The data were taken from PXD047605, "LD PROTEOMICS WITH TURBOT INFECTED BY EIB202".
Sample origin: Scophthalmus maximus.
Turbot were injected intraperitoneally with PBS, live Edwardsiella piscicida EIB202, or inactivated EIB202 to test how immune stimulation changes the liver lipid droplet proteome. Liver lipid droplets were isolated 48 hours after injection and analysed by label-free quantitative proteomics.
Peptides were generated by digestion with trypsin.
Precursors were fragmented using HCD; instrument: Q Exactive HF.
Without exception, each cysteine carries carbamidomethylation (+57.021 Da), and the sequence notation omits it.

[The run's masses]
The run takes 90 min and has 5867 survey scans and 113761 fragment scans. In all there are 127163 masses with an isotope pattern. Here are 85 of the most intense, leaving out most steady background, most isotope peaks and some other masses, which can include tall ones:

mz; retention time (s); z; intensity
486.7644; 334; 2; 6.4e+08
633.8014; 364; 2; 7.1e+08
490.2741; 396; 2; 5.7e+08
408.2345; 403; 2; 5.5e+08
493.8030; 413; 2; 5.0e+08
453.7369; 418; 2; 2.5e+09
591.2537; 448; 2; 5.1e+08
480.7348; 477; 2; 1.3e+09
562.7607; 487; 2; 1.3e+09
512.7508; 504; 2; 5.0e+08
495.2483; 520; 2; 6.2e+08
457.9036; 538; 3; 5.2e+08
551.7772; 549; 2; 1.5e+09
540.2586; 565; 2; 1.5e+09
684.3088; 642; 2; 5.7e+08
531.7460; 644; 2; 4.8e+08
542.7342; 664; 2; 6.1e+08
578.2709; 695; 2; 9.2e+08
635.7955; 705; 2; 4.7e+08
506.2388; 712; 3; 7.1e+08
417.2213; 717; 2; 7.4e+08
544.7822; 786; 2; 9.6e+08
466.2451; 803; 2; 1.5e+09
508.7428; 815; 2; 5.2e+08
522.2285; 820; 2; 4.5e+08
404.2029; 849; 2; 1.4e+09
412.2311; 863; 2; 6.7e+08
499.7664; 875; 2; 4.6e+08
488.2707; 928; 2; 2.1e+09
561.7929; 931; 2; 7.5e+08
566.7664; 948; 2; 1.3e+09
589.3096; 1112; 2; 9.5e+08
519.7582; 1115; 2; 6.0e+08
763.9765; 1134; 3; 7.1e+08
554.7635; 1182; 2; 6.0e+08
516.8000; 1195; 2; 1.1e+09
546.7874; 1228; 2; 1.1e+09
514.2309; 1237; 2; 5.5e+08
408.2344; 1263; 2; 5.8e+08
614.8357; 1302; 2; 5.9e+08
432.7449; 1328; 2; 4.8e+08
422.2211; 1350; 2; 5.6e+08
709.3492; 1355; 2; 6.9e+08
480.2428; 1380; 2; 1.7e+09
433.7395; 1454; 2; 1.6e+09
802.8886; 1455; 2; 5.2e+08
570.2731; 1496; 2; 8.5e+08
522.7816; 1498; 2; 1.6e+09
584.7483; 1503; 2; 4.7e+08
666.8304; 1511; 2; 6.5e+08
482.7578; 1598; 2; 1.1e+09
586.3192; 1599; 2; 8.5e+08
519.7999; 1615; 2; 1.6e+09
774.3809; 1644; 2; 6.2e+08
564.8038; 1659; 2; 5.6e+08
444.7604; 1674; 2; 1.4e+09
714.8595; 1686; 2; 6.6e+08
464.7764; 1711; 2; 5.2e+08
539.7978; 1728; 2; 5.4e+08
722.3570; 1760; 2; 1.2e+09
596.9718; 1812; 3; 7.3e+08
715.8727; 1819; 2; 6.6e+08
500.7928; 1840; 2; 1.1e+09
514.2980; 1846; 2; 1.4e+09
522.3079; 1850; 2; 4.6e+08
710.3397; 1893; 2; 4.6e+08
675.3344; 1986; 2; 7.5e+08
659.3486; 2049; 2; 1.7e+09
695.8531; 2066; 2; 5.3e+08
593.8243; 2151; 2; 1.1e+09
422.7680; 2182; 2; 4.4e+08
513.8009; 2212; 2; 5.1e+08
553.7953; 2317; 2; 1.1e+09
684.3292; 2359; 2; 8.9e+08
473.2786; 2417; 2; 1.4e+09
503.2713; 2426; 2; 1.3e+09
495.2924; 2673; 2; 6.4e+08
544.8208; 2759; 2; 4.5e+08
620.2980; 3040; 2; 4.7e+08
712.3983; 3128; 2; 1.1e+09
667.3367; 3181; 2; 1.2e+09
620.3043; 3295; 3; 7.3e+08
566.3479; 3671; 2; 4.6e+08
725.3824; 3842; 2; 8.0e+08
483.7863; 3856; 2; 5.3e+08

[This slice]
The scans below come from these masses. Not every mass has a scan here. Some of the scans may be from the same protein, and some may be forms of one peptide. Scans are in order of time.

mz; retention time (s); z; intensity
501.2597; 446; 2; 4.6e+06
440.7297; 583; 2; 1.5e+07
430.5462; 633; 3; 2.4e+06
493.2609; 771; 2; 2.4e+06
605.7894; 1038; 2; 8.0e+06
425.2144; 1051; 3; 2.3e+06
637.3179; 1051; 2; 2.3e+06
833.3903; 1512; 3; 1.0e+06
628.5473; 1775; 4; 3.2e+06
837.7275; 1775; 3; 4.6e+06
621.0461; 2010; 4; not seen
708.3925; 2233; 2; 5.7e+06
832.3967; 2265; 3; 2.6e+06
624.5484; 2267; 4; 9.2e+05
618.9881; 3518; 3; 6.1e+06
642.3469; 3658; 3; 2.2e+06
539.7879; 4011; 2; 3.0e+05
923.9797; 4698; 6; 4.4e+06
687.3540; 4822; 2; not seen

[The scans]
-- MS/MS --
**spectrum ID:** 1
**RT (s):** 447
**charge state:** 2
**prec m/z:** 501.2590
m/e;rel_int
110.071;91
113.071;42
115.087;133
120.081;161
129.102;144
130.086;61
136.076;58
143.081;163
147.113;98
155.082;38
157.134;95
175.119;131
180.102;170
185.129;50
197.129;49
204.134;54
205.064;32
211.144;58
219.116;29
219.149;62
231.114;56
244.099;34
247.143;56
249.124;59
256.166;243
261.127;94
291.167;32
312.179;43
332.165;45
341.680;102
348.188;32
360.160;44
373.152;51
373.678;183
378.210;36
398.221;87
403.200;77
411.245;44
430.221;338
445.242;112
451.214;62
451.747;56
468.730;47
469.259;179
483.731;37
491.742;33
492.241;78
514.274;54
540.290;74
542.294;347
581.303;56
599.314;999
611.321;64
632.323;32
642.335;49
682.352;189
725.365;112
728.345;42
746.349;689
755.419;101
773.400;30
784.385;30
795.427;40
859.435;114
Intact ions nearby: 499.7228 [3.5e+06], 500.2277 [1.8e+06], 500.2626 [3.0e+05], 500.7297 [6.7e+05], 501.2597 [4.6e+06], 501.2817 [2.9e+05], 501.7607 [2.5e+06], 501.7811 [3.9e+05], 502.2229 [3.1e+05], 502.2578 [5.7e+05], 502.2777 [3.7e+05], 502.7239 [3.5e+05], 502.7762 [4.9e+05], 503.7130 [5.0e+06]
Assigned peaks:
mz,ion
115.087,a2
129.102,y1-18
130.086,y1-17
143.081,b2
147.113,y1
155.082,internal GP
157.134,internal AI-28
185.129,internal AI
204.134,y2
205.064,internal M(ox)G
256.166,b3
261.127,internal IM(ox)
291.167,y3
332.165,internal AIM(ox)
341.680,y8-64^2
348.188,y4
373.678,y8^2
398.221,y9-64^2
403.200,b4
430.221,y9^2
445.242,y5
469.259,parent-64^2
542.294,y6
581.303,y7-18
599.314,y7
682.352,y8-64
728.345,y8-18
746.349,y8
859.435,y9
Likeliest peptide: AAIM(ox)GPPGSGK, near certain
From: GTP:AMP phosphotransferase AK3, mitochondrial (AK4, A0A8D3BGC8)

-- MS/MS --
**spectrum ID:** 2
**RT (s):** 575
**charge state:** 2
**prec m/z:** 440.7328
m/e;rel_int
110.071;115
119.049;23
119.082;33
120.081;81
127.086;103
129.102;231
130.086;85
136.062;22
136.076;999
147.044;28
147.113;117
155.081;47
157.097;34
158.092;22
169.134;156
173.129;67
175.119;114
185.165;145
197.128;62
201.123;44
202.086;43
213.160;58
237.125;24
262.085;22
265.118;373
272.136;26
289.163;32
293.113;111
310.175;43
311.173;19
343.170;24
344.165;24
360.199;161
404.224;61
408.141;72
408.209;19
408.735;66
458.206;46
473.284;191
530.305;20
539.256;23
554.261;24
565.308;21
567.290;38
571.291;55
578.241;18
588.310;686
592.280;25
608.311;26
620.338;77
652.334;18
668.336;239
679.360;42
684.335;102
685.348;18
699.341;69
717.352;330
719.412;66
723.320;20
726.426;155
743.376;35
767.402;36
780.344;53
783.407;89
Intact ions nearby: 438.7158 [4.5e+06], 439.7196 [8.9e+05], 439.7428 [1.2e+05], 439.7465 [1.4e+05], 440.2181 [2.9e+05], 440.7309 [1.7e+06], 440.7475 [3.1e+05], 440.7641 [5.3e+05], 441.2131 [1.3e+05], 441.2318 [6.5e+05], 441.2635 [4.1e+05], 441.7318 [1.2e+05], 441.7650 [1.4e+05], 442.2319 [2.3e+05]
Assigned peaks:
mz,ion
129.102,y1-18
130.086,y1-17
136.076,imm(Y)
147.113,y1
169.134,a2
197.128,b2
310.175,y2
344.165,b3
408.735,parent-64^2
458.206,b4
554.261,b5-17
571.291,b5
620.338,y5-64
684.335,y5
719.412,y6-64
783.407,y6
Likeliest peptide: PVM(ox)NLYK, very likely
From: GTP:AMP phosphotransferase AK3, mitochondrial (AK4, A0A8D3BGC8)

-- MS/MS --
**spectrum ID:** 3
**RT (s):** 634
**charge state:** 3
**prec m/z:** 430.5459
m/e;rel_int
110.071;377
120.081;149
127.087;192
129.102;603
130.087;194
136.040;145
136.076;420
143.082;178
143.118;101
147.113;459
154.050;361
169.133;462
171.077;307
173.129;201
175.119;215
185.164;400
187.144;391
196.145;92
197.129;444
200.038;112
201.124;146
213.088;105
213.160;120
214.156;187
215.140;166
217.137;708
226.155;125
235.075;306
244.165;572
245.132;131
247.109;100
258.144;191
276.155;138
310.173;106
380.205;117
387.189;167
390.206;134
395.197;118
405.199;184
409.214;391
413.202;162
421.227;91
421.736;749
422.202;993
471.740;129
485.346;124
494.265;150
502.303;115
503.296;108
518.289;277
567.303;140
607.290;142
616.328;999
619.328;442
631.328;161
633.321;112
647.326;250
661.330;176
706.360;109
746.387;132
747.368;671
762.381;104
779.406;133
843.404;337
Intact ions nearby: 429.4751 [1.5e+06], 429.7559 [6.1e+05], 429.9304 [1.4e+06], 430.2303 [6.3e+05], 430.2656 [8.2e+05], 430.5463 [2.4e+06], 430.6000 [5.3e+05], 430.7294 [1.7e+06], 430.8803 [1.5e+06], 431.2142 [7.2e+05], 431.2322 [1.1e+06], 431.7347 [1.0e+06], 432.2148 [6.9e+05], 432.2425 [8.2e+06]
Assigned peaks:
mz,ion
110.071,imm(H)
129.102,y1-18
130.087,y1-17
147.113,y1
171.077,b2-64
235.075,b2
390.206,y7-64^2
395.197,y3
409.214,parent-64^3
413.202,y7-18^2
422.202,y7^2
471.740,y8^2
494.265,y4
631.328,y5
779.406,y7-64
843.404,y7
Likeliest peptide: SM(ox)LVPDHVM(ox)TK, near certain
From: GTP:AMP phosphotransferase AK3, mitochondrial (AK4, A0A8D3BGC8)

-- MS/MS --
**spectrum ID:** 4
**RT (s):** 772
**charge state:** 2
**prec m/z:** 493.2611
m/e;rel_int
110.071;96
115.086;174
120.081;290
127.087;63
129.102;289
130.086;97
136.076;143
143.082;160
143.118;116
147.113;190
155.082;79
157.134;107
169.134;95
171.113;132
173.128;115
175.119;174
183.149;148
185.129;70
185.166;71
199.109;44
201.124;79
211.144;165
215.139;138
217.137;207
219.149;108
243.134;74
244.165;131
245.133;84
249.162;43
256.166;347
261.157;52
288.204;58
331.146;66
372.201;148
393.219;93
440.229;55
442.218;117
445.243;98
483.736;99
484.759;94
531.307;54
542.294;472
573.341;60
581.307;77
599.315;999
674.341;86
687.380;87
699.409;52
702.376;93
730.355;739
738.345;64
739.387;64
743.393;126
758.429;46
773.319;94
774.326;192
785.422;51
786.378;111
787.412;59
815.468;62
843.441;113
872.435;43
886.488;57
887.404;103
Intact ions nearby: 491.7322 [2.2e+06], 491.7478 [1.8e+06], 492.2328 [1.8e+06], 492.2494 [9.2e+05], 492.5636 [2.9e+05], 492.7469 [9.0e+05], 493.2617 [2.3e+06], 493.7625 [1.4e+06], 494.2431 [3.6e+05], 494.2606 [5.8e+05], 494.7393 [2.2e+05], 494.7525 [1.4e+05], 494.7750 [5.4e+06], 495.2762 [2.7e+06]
Relative to scan 1, the neutral mass is about 16.00 Da lighter. The peaks in common include scan 1's b2, b3, y1, y5, y6 and y7. Shifted by that mass: that scan's y8 to 730.355, y9 to 843.441.
Assigned peaks:
mz,ion
115.086,a2
129.102,y1-18
130.086,y1-17
143.082,b2
147.113,y1
256.166,b3
445.243,y5
542.294,y6
581.307,y7-18
599.315,y7
730.355,y8
843.441,y9
Likeliest peptide: AAIMGPPGSGK, near certain
From: GTP:AMP phosphotransferase AK3, mitochondrial (AK4, A0A8D3BGC8)

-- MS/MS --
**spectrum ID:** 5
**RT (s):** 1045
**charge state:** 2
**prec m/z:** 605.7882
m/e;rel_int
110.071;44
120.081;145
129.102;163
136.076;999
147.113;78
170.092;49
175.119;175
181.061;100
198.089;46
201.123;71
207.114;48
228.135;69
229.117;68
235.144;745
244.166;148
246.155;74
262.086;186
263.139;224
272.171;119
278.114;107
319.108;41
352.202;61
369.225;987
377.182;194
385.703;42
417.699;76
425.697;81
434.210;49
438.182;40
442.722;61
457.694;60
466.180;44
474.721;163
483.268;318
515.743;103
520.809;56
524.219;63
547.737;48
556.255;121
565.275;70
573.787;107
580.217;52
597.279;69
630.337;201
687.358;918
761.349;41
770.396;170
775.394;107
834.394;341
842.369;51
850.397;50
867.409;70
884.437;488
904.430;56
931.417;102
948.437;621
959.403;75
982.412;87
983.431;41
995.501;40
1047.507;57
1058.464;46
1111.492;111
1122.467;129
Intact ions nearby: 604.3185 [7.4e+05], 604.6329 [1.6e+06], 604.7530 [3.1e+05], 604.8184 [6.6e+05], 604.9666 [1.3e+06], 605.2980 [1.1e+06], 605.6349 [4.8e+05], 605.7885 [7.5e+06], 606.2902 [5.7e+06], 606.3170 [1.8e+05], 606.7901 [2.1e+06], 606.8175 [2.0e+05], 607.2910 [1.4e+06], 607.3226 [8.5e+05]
Assigned peaks:
mz,ion
120.081,imm(F)
136.076,imm(Y)
175.119,y1
235.144,a2
262.086,internal NM(ox)
263.139,b2
272.171,y2
278.114,internal YN
319.108,internal NM(ox)G
352.202,y3-17
369.225,y3
377.182,b3
385.703,y7-64^2
417.699,y7^2
442.722,y8-64^2
466.180,internal NM(ox)GF
474.721,y8^2
483.268,y4
524.219,b4
547.737,y9-17^2
556.255,y9^2
573.787,parent-64^2
597.279,parent-17^2
630.337,y5
687.358,y6
770.396,y7-64
834.394,y7
884.437,y8-64
931.417,y8-17
948.437,y8
1047.507,y9-64
1111.492,y9
Likeliest peptide: VYNM(ox)GFNPPR, near certain
From: GTP:AMP phosphotransferase AK3, mitochondrial (AK4, A0A8D3BGC8)

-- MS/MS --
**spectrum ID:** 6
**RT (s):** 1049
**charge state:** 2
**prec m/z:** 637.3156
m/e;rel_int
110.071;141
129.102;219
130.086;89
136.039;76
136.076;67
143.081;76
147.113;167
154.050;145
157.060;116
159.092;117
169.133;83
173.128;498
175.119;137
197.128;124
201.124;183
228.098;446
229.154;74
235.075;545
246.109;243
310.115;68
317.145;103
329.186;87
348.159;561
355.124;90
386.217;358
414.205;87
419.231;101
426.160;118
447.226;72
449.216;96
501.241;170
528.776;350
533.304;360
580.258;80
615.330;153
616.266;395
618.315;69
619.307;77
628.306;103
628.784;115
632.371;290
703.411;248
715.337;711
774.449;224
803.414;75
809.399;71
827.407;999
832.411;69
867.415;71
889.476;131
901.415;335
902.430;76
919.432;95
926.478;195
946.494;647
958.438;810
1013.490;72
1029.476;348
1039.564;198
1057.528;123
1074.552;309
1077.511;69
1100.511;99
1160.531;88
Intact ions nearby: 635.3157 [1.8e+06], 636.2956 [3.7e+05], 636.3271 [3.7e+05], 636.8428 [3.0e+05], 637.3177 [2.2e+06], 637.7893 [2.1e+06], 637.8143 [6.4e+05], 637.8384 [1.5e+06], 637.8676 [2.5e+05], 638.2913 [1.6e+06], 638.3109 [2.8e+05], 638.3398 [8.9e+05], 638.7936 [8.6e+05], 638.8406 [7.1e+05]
Compared with scan 3, the neutral mass is about 16.00 Da lighter. Shared peaks include scan 3's b2 and y1. Moved by the same mass, divided by the ion's charge: scan 3's y5 to 615.330, y7 to 827.407, y7^2 to 414.205.
Assigned peaks:
mz,ion
110.071,imm(H)
129.102,y1-18
130.086,y1-17
147.113,y1
235.075,b2
348.159,b3
414.205,y7^2
419.231,a4
447.226,b4
449.216,internal VPDH
580.258,internal PDHVM
615.330,y5
628.306,parent-18^2
809.399,y7-18
827.407,y7
926.478,y8
1039.564,y9
Likeliest peptide: SM(ox)LVPDHVMTK, near certain
From: GTP:AMP phosphotransferase AK3, mitochondrial (AK4, A0A8D3BGC8)

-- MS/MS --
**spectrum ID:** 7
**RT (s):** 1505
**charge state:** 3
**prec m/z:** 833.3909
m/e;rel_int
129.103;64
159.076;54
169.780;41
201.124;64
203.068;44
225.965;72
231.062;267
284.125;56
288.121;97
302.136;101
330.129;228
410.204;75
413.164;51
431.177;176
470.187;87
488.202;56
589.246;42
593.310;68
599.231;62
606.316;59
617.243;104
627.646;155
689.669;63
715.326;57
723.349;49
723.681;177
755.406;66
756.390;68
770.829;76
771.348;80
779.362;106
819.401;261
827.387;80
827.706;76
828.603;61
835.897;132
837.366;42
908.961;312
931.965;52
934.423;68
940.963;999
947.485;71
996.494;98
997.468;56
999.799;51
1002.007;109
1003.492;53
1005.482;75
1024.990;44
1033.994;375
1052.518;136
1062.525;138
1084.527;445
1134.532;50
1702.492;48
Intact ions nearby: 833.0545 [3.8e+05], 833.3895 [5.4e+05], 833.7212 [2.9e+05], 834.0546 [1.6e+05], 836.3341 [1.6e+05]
Assigned peaks:
mz,ion
159.076,internal TG
201.124,internal VT
203.068,a2
231.062,b2
284.125,internal GEP
288.121,internal TGE
302.136,a3
330.129,b3
410.204,y7^2
413.164,b4-18
431.177,b4
470.187,b5-18
488.202,b5
589.246,a6
593.310,y5
599.231,b6-18
617.243,b6
715.326,y12^2
723.349,y19^3
723.681,y19^3 isotope
755.406,y7-64
770.829,y13-17^2
779.362,y13^2
819.401,y7
827.387,b8
835.897,y14^2
908.961,y16-64^2
931.965,y16-18^2
940.963,y16^2
947.485,y8
996.494,y17-18^2
1005.482,y17^2
1024.990,y18-18^2
1033.994,y18^2
1052.518,y19-64^2
1062.525,y9
1084.527,y19^2
Likeliest peptide: DDVTGEPLIQHDDDKPEALM(ox)SR via the M+1 peak, near certain
From: a variant or close relative of GTP:AMP phosphotransferase AK3, mitochondrial (AK4, A0A8D3BGC8)

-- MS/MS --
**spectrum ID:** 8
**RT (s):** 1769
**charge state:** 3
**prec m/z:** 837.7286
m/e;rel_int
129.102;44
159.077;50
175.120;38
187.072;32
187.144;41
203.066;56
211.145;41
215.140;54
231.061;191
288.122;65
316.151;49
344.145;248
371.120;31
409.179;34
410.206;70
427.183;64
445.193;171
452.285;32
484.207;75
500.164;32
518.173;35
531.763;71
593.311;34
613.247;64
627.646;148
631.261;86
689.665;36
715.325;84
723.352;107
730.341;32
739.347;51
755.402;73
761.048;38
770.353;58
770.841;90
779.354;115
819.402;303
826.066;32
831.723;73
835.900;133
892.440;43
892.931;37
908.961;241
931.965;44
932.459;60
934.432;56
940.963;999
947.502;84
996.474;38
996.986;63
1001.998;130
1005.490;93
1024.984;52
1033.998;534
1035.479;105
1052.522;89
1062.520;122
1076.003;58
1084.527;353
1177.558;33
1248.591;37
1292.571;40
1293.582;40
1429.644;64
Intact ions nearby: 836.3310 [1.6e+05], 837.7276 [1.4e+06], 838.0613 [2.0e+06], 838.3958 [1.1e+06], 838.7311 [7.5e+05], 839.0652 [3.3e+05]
Assigned peaks:
mz,ion
159.077,internal TG
175.120,y1
187.072,internal GE
187.144,internal LT-28
203.066,a2
211.145,internal PL
215.140,internal LT
231.061,b2
288.122,internal TGE
316.151,a3
344.145,b3
409.179,y3
410.206,y7^2
427.183,b4-18
445.193,b4
452.285,internal PLIQ
484.207,b5-18
531.763,y9^2
593.311,y5
613.247,b6-18
631.261,b6
715.325,y12^2
723.352,y19^3
761.048,y20^3
770.353,y13-18^2
770.841,y13-17^2
779.354,y13^2
819.402,y7
831.723,parent-18^3
835.900,y14^2
892.440,y15^2
908.961,y16-64^2
931.965,y16-18^2
932.459,y16-17^2
940.963,y16^2
947.502,y8
996.474,y17-18^2
996.986,y17-17^2
1001.998,y18-64^2
1005.490,y17^2
1024.984,y18-18^2
1033.998,y18^2
1052.522,y19-64^2
1062.520,y9
1076.003,y19-17^2
1084.527,y19^2
1177.558,y10
1292.571,y11
1293.582,y11 isotope
1429.644,y12
Likeliest peptide: DDLTGEPLIQHDDDKPEALM(ox)SR, near certain
From: GTP:AMP phosphotransferase AK3, mitochondrial (AK4, A0A8D3BGC8)

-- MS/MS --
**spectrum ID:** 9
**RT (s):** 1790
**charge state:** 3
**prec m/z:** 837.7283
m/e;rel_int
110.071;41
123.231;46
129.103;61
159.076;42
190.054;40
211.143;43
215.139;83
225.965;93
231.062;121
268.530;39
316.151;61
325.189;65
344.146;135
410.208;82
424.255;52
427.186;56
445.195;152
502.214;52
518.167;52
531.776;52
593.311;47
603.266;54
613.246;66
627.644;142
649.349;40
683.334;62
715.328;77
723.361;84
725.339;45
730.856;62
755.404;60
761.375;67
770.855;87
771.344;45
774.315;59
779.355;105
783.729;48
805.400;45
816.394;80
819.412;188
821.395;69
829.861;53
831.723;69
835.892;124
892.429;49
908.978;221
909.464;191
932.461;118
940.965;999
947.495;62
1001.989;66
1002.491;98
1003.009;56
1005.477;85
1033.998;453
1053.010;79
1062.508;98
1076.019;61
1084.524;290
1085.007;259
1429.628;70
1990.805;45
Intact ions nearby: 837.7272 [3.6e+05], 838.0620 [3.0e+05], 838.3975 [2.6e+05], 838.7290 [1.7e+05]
The same precursor as scan 8 and at about the same time. The peaks in common include that scan's y12^2, y13^2, y14^2, y15^2, y16^2, y17^2, y18^2 and y19^2.
Assigned peaks:
mz,ion
110.071,imm(H)
159.076,internal TG
211.143,internal PL
215.139,internal LT
231.062,b2
316.151,a3
344.146,b3
410.208,y7^2
427.186,b4-18
445.195,b4
502.214,b5
531.776,y9^2
593.311,y5
613.246,b6-18
715.328,y12^2
725.339,b13^2
755.404,y7-64
774.315,b14-17^2
779.355,y13^2
816.394,parent-64^3
819.412,y7
831.723,parent-18^3
835.892,y14^2
892.429,y15^2
932.461,y16-17^2
940.965,y16^2
947.495,y8
1005.477,y17^2
1033.998,y18^2
1062.508,y9
1076.019,y19-17^2
1084.524,y19^2
1429.628,y12
Likeliest peptide: DDLTGEPLIQHDDDKPEALM(ox)SR, near certain
From: GTP:AMP phosphotransferase AK3, mitochondrial (AK4, A0A8D3BGC8)

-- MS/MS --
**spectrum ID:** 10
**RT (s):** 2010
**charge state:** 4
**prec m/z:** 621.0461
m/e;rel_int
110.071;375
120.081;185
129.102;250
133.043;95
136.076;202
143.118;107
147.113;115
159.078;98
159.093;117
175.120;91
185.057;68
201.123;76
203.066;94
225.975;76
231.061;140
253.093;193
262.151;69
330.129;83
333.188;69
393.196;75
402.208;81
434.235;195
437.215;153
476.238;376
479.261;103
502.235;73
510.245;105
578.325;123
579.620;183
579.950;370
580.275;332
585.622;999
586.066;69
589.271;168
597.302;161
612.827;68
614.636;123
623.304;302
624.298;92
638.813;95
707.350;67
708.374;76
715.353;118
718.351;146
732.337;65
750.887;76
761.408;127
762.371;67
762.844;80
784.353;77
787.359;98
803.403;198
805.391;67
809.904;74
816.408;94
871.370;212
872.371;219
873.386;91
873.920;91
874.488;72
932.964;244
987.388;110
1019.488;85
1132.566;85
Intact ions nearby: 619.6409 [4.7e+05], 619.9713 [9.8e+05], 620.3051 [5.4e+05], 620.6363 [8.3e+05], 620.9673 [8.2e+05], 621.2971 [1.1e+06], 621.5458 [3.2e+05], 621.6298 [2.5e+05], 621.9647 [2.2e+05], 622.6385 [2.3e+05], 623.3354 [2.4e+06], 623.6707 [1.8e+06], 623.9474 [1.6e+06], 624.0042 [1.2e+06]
Assigned peaks:
mz,ion
110.071,imm(H)
175.120,y1
203.066,a2
231.061,b2
262.151,y2
330.129,b3
393.196,y3
402.208,y7^2
762.844,y13-17^2
803.403,y7
932.964,y16^2
Likeliest peptide: DDVTGEPLIQHDDDKPEALMSR, very likely
From: a variant or close relative of GTP:AMP phosphotransferase AK3, mitochondrial (AK4, A0A8D3BGC8)

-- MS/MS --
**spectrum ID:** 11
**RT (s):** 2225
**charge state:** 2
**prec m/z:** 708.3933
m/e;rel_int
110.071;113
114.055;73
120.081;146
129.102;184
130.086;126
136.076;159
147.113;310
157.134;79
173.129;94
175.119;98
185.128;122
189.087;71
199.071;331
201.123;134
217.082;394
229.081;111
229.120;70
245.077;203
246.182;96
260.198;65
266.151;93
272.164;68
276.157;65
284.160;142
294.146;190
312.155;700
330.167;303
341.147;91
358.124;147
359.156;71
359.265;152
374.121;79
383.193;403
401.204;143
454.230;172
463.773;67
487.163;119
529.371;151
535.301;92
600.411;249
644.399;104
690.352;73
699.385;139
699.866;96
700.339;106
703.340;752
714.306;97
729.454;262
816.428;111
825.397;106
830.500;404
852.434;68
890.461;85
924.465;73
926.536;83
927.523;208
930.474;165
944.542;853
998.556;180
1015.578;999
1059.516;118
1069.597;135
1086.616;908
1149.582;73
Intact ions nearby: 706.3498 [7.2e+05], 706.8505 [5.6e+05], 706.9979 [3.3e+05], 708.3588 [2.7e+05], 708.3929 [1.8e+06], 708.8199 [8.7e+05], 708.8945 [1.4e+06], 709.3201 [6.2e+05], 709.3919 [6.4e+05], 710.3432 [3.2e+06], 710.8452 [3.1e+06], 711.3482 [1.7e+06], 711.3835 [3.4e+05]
Assigned peaks:
mz,ion
129.102,y1-18
130.086,y1-17
147.113,y1
157.134,internal IA-28
173.129,internal SI-28
185.128,internal IA
189.087,a2
199.071,b2-18
201.123,internal SI
217.082,b2
246.182,y2
312.155,b3-18
330.167,b3
359.156,internal TEAG
359.265,y3
383.193,b4-18
401.204,b4
454.230,b5-18
463.773,y9-18^2
529.371,y5
535.301,y11-17^2
600.411,y6
699.385,parent-18^2
729.454,y7
830.500,y8
926.536,y9-18
927.523,y9-17
944.542,y9
998.556,y10-17
1015.578,y10
1069.597,y11-17
1086.616,y11
Likeliest peptide: ESIAANTEAGLLVK, near certain
From: GTP:AMP phosphotransferase AK3, mitochondrial (AK4, A0A8D3BGC8)

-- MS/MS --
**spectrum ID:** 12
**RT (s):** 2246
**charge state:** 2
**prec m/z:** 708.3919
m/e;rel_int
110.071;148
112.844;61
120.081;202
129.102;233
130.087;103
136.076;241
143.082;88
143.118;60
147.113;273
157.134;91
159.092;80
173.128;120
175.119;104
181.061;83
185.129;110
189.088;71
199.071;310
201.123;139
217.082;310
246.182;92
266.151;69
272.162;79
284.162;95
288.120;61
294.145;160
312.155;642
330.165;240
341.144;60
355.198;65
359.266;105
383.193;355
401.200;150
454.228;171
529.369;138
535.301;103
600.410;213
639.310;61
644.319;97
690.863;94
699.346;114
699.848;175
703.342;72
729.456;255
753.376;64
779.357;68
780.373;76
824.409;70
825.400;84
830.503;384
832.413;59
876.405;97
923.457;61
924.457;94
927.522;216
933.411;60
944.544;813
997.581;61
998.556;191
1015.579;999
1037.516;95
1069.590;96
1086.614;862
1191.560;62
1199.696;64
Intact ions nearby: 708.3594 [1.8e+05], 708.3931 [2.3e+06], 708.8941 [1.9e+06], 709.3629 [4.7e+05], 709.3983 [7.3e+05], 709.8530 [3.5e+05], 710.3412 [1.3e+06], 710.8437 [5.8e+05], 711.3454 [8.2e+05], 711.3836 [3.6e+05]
The same precursor as scan 11 and at about the same time. The peaks in common include scan 11's y3, y5, y6, y7, y8, y9, y10 and y11.
Assigned peaks:
mz,ion
129.102,y1-18
130.087,y1-17
143.082,internal AA
147.113,y1
157.134,internal IA-28
173.128,internal SI-28
185.129,internal IA
189.088,a2
199.071,b2-18
201.123,internal SI
217.082,b2
246.182,y2
272.162,internal SIA
312.155,b3-18
330.165,b3
359.266,y3
383.193,b4-18
401.200,b4
454.228,b5-18
529.369,y5
535.301,y11-17^2
600.410,y6
729.456,y7
830.503,y8
927.522,y9-17
944.544,y9
997.581,y10-18
998.556,y10-17
1015.579,y10
1069.590,y11-17
1086.614,y11
1199.696,y12
Likeliest peptide: ESIAANTEAGLLVK, near certain
From: GTP:AMP phosphotransferase AK3, mitochondrial (AK4, A0A8D3BGC8)

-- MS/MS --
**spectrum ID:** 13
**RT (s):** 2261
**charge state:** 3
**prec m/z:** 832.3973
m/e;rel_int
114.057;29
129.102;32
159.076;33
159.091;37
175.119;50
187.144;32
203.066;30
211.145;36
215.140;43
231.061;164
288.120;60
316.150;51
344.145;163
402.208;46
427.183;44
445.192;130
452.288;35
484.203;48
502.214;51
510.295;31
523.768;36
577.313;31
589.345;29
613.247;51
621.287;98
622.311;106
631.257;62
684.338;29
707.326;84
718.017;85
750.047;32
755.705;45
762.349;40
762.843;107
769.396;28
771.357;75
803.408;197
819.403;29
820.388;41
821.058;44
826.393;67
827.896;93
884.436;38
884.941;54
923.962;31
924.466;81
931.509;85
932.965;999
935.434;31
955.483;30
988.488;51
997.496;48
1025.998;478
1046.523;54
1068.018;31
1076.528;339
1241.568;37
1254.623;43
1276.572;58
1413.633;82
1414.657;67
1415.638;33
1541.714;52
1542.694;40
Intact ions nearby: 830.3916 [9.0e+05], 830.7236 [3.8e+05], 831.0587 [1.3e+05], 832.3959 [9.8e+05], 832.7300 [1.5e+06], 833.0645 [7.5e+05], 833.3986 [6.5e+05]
Compared with scan 9, this peptide measures about 15.99 Da lighter. The peaks in common include scan 9's b2, b3, b4 and b5. Moved by the same mass, divided by the ion's charge: that scan's y5 to 577.313, y7 to 803.408, y7^2 to 402.208, y8 to 931.509, y9 to 1046.523.
Assigned peaks:
mz,ion
159.076,internal TG
175.119,y1
187.144,internal LT-28
203.066,a2
211.145,internal PL
215.140,internal LT
231.061,b2
288.120,internal TGE
316.150,a3
344.145,b3
402.208,y7^2
427.183,b4-18
445.192,b4
452.288,internal PLIQ
484.203,b5-18
502.214,b5
523.768,y9^2
577.313,y5
589.345,internal PLIQH
613.247,b6-18
631.257,b6
707.326,y12^2
718.017,y19^3
762.349,y13-18^2
762.843,y13-17^2
771.357,y13^2
803.408,y7
826.393,parent-18^3
827.896,y14^2
884.436,y15^2
884.941,y15^2 isotope
923.962,y16-18^2
931.509,y8
932.965,y16^2
988.488,y17-18^2
1025.998,y18^2
1046.523,y9
1076.528,y19^2
1276.572,y11
1413.633,y12
1541.714,y13
Likeliest peptide: DDLTGEPLIQHDDDKPEALMSR, near certain
From: GTP:AMP phosphotransferase AK3, mitochondrial (AK4, A0A8D3BGC8)

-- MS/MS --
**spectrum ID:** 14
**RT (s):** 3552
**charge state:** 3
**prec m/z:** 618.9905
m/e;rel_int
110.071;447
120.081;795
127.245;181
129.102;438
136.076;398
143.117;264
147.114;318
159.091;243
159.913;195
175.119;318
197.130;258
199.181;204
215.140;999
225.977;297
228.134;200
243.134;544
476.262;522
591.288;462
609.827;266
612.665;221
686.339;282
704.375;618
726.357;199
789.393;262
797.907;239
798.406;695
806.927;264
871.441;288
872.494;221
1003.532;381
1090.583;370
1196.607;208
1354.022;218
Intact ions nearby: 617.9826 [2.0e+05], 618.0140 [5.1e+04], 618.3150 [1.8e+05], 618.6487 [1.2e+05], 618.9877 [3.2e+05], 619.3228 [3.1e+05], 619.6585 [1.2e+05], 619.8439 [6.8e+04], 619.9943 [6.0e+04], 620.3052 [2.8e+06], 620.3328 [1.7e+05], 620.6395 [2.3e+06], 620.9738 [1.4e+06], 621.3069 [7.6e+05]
Assigned peaks:
mz,ion
110.071,imm(H)
120.081,imm(F)
159.091,imm(W)
175.119,y1
215.140,a2
243.134,b2
476.262,y4
591.288,y5
686.339,y12^2
704.375,y6
797.907,y14-18^2
798.406,y14-17^2
806.927,y14^2
871.441,y15^2
1003.532,y8
1090.583,y9
Likeliest peptide: LEQLSGHSWLLDGFPR, near certain
From: GTP:AMP phosphotransferase AK3, mitochondrial (AK4, A0A8D3BGC8)

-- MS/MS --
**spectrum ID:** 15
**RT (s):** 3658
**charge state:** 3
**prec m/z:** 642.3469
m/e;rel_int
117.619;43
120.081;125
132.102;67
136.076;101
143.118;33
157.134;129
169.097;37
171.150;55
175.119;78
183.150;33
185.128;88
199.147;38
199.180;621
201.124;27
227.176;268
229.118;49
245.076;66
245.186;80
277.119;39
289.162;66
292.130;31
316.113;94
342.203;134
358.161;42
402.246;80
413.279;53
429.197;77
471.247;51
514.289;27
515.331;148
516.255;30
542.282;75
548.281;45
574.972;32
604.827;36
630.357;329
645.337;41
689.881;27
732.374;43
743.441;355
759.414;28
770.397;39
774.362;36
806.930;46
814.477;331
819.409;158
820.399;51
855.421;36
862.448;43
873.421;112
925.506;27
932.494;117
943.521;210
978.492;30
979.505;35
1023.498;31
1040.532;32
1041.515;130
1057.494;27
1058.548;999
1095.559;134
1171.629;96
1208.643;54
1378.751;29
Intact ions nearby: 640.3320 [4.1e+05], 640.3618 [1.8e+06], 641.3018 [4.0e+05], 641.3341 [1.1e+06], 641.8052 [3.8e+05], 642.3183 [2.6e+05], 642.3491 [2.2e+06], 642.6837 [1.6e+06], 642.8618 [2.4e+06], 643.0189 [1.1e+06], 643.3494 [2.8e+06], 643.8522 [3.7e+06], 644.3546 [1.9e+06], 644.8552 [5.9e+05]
Assigned peaks:
mz,ion
120.081,imm(F)
136.076,imm(Y)
157.134,a2
175.119,y1
185.128,b2
548.281,y9^2
604.827,y10^2
689.881,y12^2
732.374,y6
806.930,y14^2
819.409,y7
862.448,y15-17^2
932.494,y8
1095.559,y9
1208.643,y10
1378.751,y12
Likeliest peptide: IAQSFGLLYLSSGHYLR, near certain
From: GTP:AMP phosphotransferase AK3, mitochondrial (AK4, A0A8D3BGC8)
Probable co-eluting peptide: LLDEALDLINR, charge 2, m/z 642.86; its peaks: b2 227.176, y2 289.162, b3 342.203, y3 402.246, b4 471.247, y4 515.331, b5 542.282, y5 630.357, y6 743.441, b7 770.397, y7 814.477, y8 943.521, y9 1058.548, y10 1171.629

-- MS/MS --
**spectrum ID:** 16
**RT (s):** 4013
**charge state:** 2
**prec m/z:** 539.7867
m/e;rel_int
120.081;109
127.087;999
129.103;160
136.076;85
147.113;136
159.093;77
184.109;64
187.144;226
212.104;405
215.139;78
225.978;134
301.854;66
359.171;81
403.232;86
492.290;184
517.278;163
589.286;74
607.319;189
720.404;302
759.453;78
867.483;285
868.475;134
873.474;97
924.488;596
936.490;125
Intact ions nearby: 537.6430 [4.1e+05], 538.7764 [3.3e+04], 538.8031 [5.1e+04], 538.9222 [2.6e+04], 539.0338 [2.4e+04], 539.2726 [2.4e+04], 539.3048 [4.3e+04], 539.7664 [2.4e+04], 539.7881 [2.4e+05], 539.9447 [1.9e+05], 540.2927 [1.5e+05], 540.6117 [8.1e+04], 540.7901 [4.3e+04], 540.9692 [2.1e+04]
Assigned peaks: no assignments
Likeliest peptide: none found

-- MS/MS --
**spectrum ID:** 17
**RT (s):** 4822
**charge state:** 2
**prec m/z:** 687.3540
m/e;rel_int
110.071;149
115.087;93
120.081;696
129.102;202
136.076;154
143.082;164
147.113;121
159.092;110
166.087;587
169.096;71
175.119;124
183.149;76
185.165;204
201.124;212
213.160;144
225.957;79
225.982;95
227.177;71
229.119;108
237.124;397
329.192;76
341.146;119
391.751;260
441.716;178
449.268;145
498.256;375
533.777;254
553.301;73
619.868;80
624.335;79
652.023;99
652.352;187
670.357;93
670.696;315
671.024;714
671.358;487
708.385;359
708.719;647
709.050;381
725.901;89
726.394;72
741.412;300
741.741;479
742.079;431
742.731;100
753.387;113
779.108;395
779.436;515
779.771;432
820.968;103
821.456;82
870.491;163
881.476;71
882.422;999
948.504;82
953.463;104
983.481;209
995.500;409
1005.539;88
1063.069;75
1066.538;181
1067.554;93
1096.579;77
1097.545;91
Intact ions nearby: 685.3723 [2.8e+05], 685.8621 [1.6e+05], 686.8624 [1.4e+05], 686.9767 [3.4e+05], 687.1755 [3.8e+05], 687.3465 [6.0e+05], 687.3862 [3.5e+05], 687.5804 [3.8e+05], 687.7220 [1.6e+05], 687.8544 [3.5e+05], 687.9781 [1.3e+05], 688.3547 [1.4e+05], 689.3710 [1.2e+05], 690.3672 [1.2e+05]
Assigned peaks: no assignments
Likeliest peptide: none found

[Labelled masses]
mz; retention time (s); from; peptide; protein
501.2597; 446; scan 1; AAIM(ox)GPPGSGK; AK4
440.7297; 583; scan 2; PVM(ox)NLYK; AK4
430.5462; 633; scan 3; SM(ox)LVPDHVM(ox)TK; AK4
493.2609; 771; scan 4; AAIMGPPGSGK; AK4
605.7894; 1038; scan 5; VYNM(ox)GFNPPR; AK4
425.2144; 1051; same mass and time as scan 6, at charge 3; SM(ox)LVPDHVMTK; AK4
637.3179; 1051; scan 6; SM(ox)LVPDHVMTK; AK4
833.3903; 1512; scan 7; DDVTGEPLIQHDDDKPEALM(ox)SR via the M+1 peak; a variant or close relative of AK4
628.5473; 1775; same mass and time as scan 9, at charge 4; DDLTGEPLIQHDDDKPEALM(ox)SR; AK4
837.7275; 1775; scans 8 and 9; DDLTGEPLIQHDDDKPEALM(ox)SR; AK4
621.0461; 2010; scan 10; DDVTGEPLIQHDDDKPEALMSR; a variant or close relative of AK4
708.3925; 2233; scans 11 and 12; ESIAANTEAGLLVK; AK4
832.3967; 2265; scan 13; DDLTGEPLIQHDDDKPEALMSR; AK4
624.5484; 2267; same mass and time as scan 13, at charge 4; DDLTGEPLIQHDDDKPEALMSR; AK4
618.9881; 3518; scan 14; LEQLSGHSWLLDGFPR; AK4
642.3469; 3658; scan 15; IAQSFGLLYLSSGHYLR; AK4
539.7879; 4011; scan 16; not assigned; -
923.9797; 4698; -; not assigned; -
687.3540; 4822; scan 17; not assigned; -

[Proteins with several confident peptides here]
- Scans 1, 2, 3, 4, 5, 6, 7, 8, 9, 10, 11, 12, 13, 14 and 15: 9 peptides of GTP:AMP phosphotransferase AK3, mitochondrial (AK4, A0A8D3BGC8) or of its close relatives.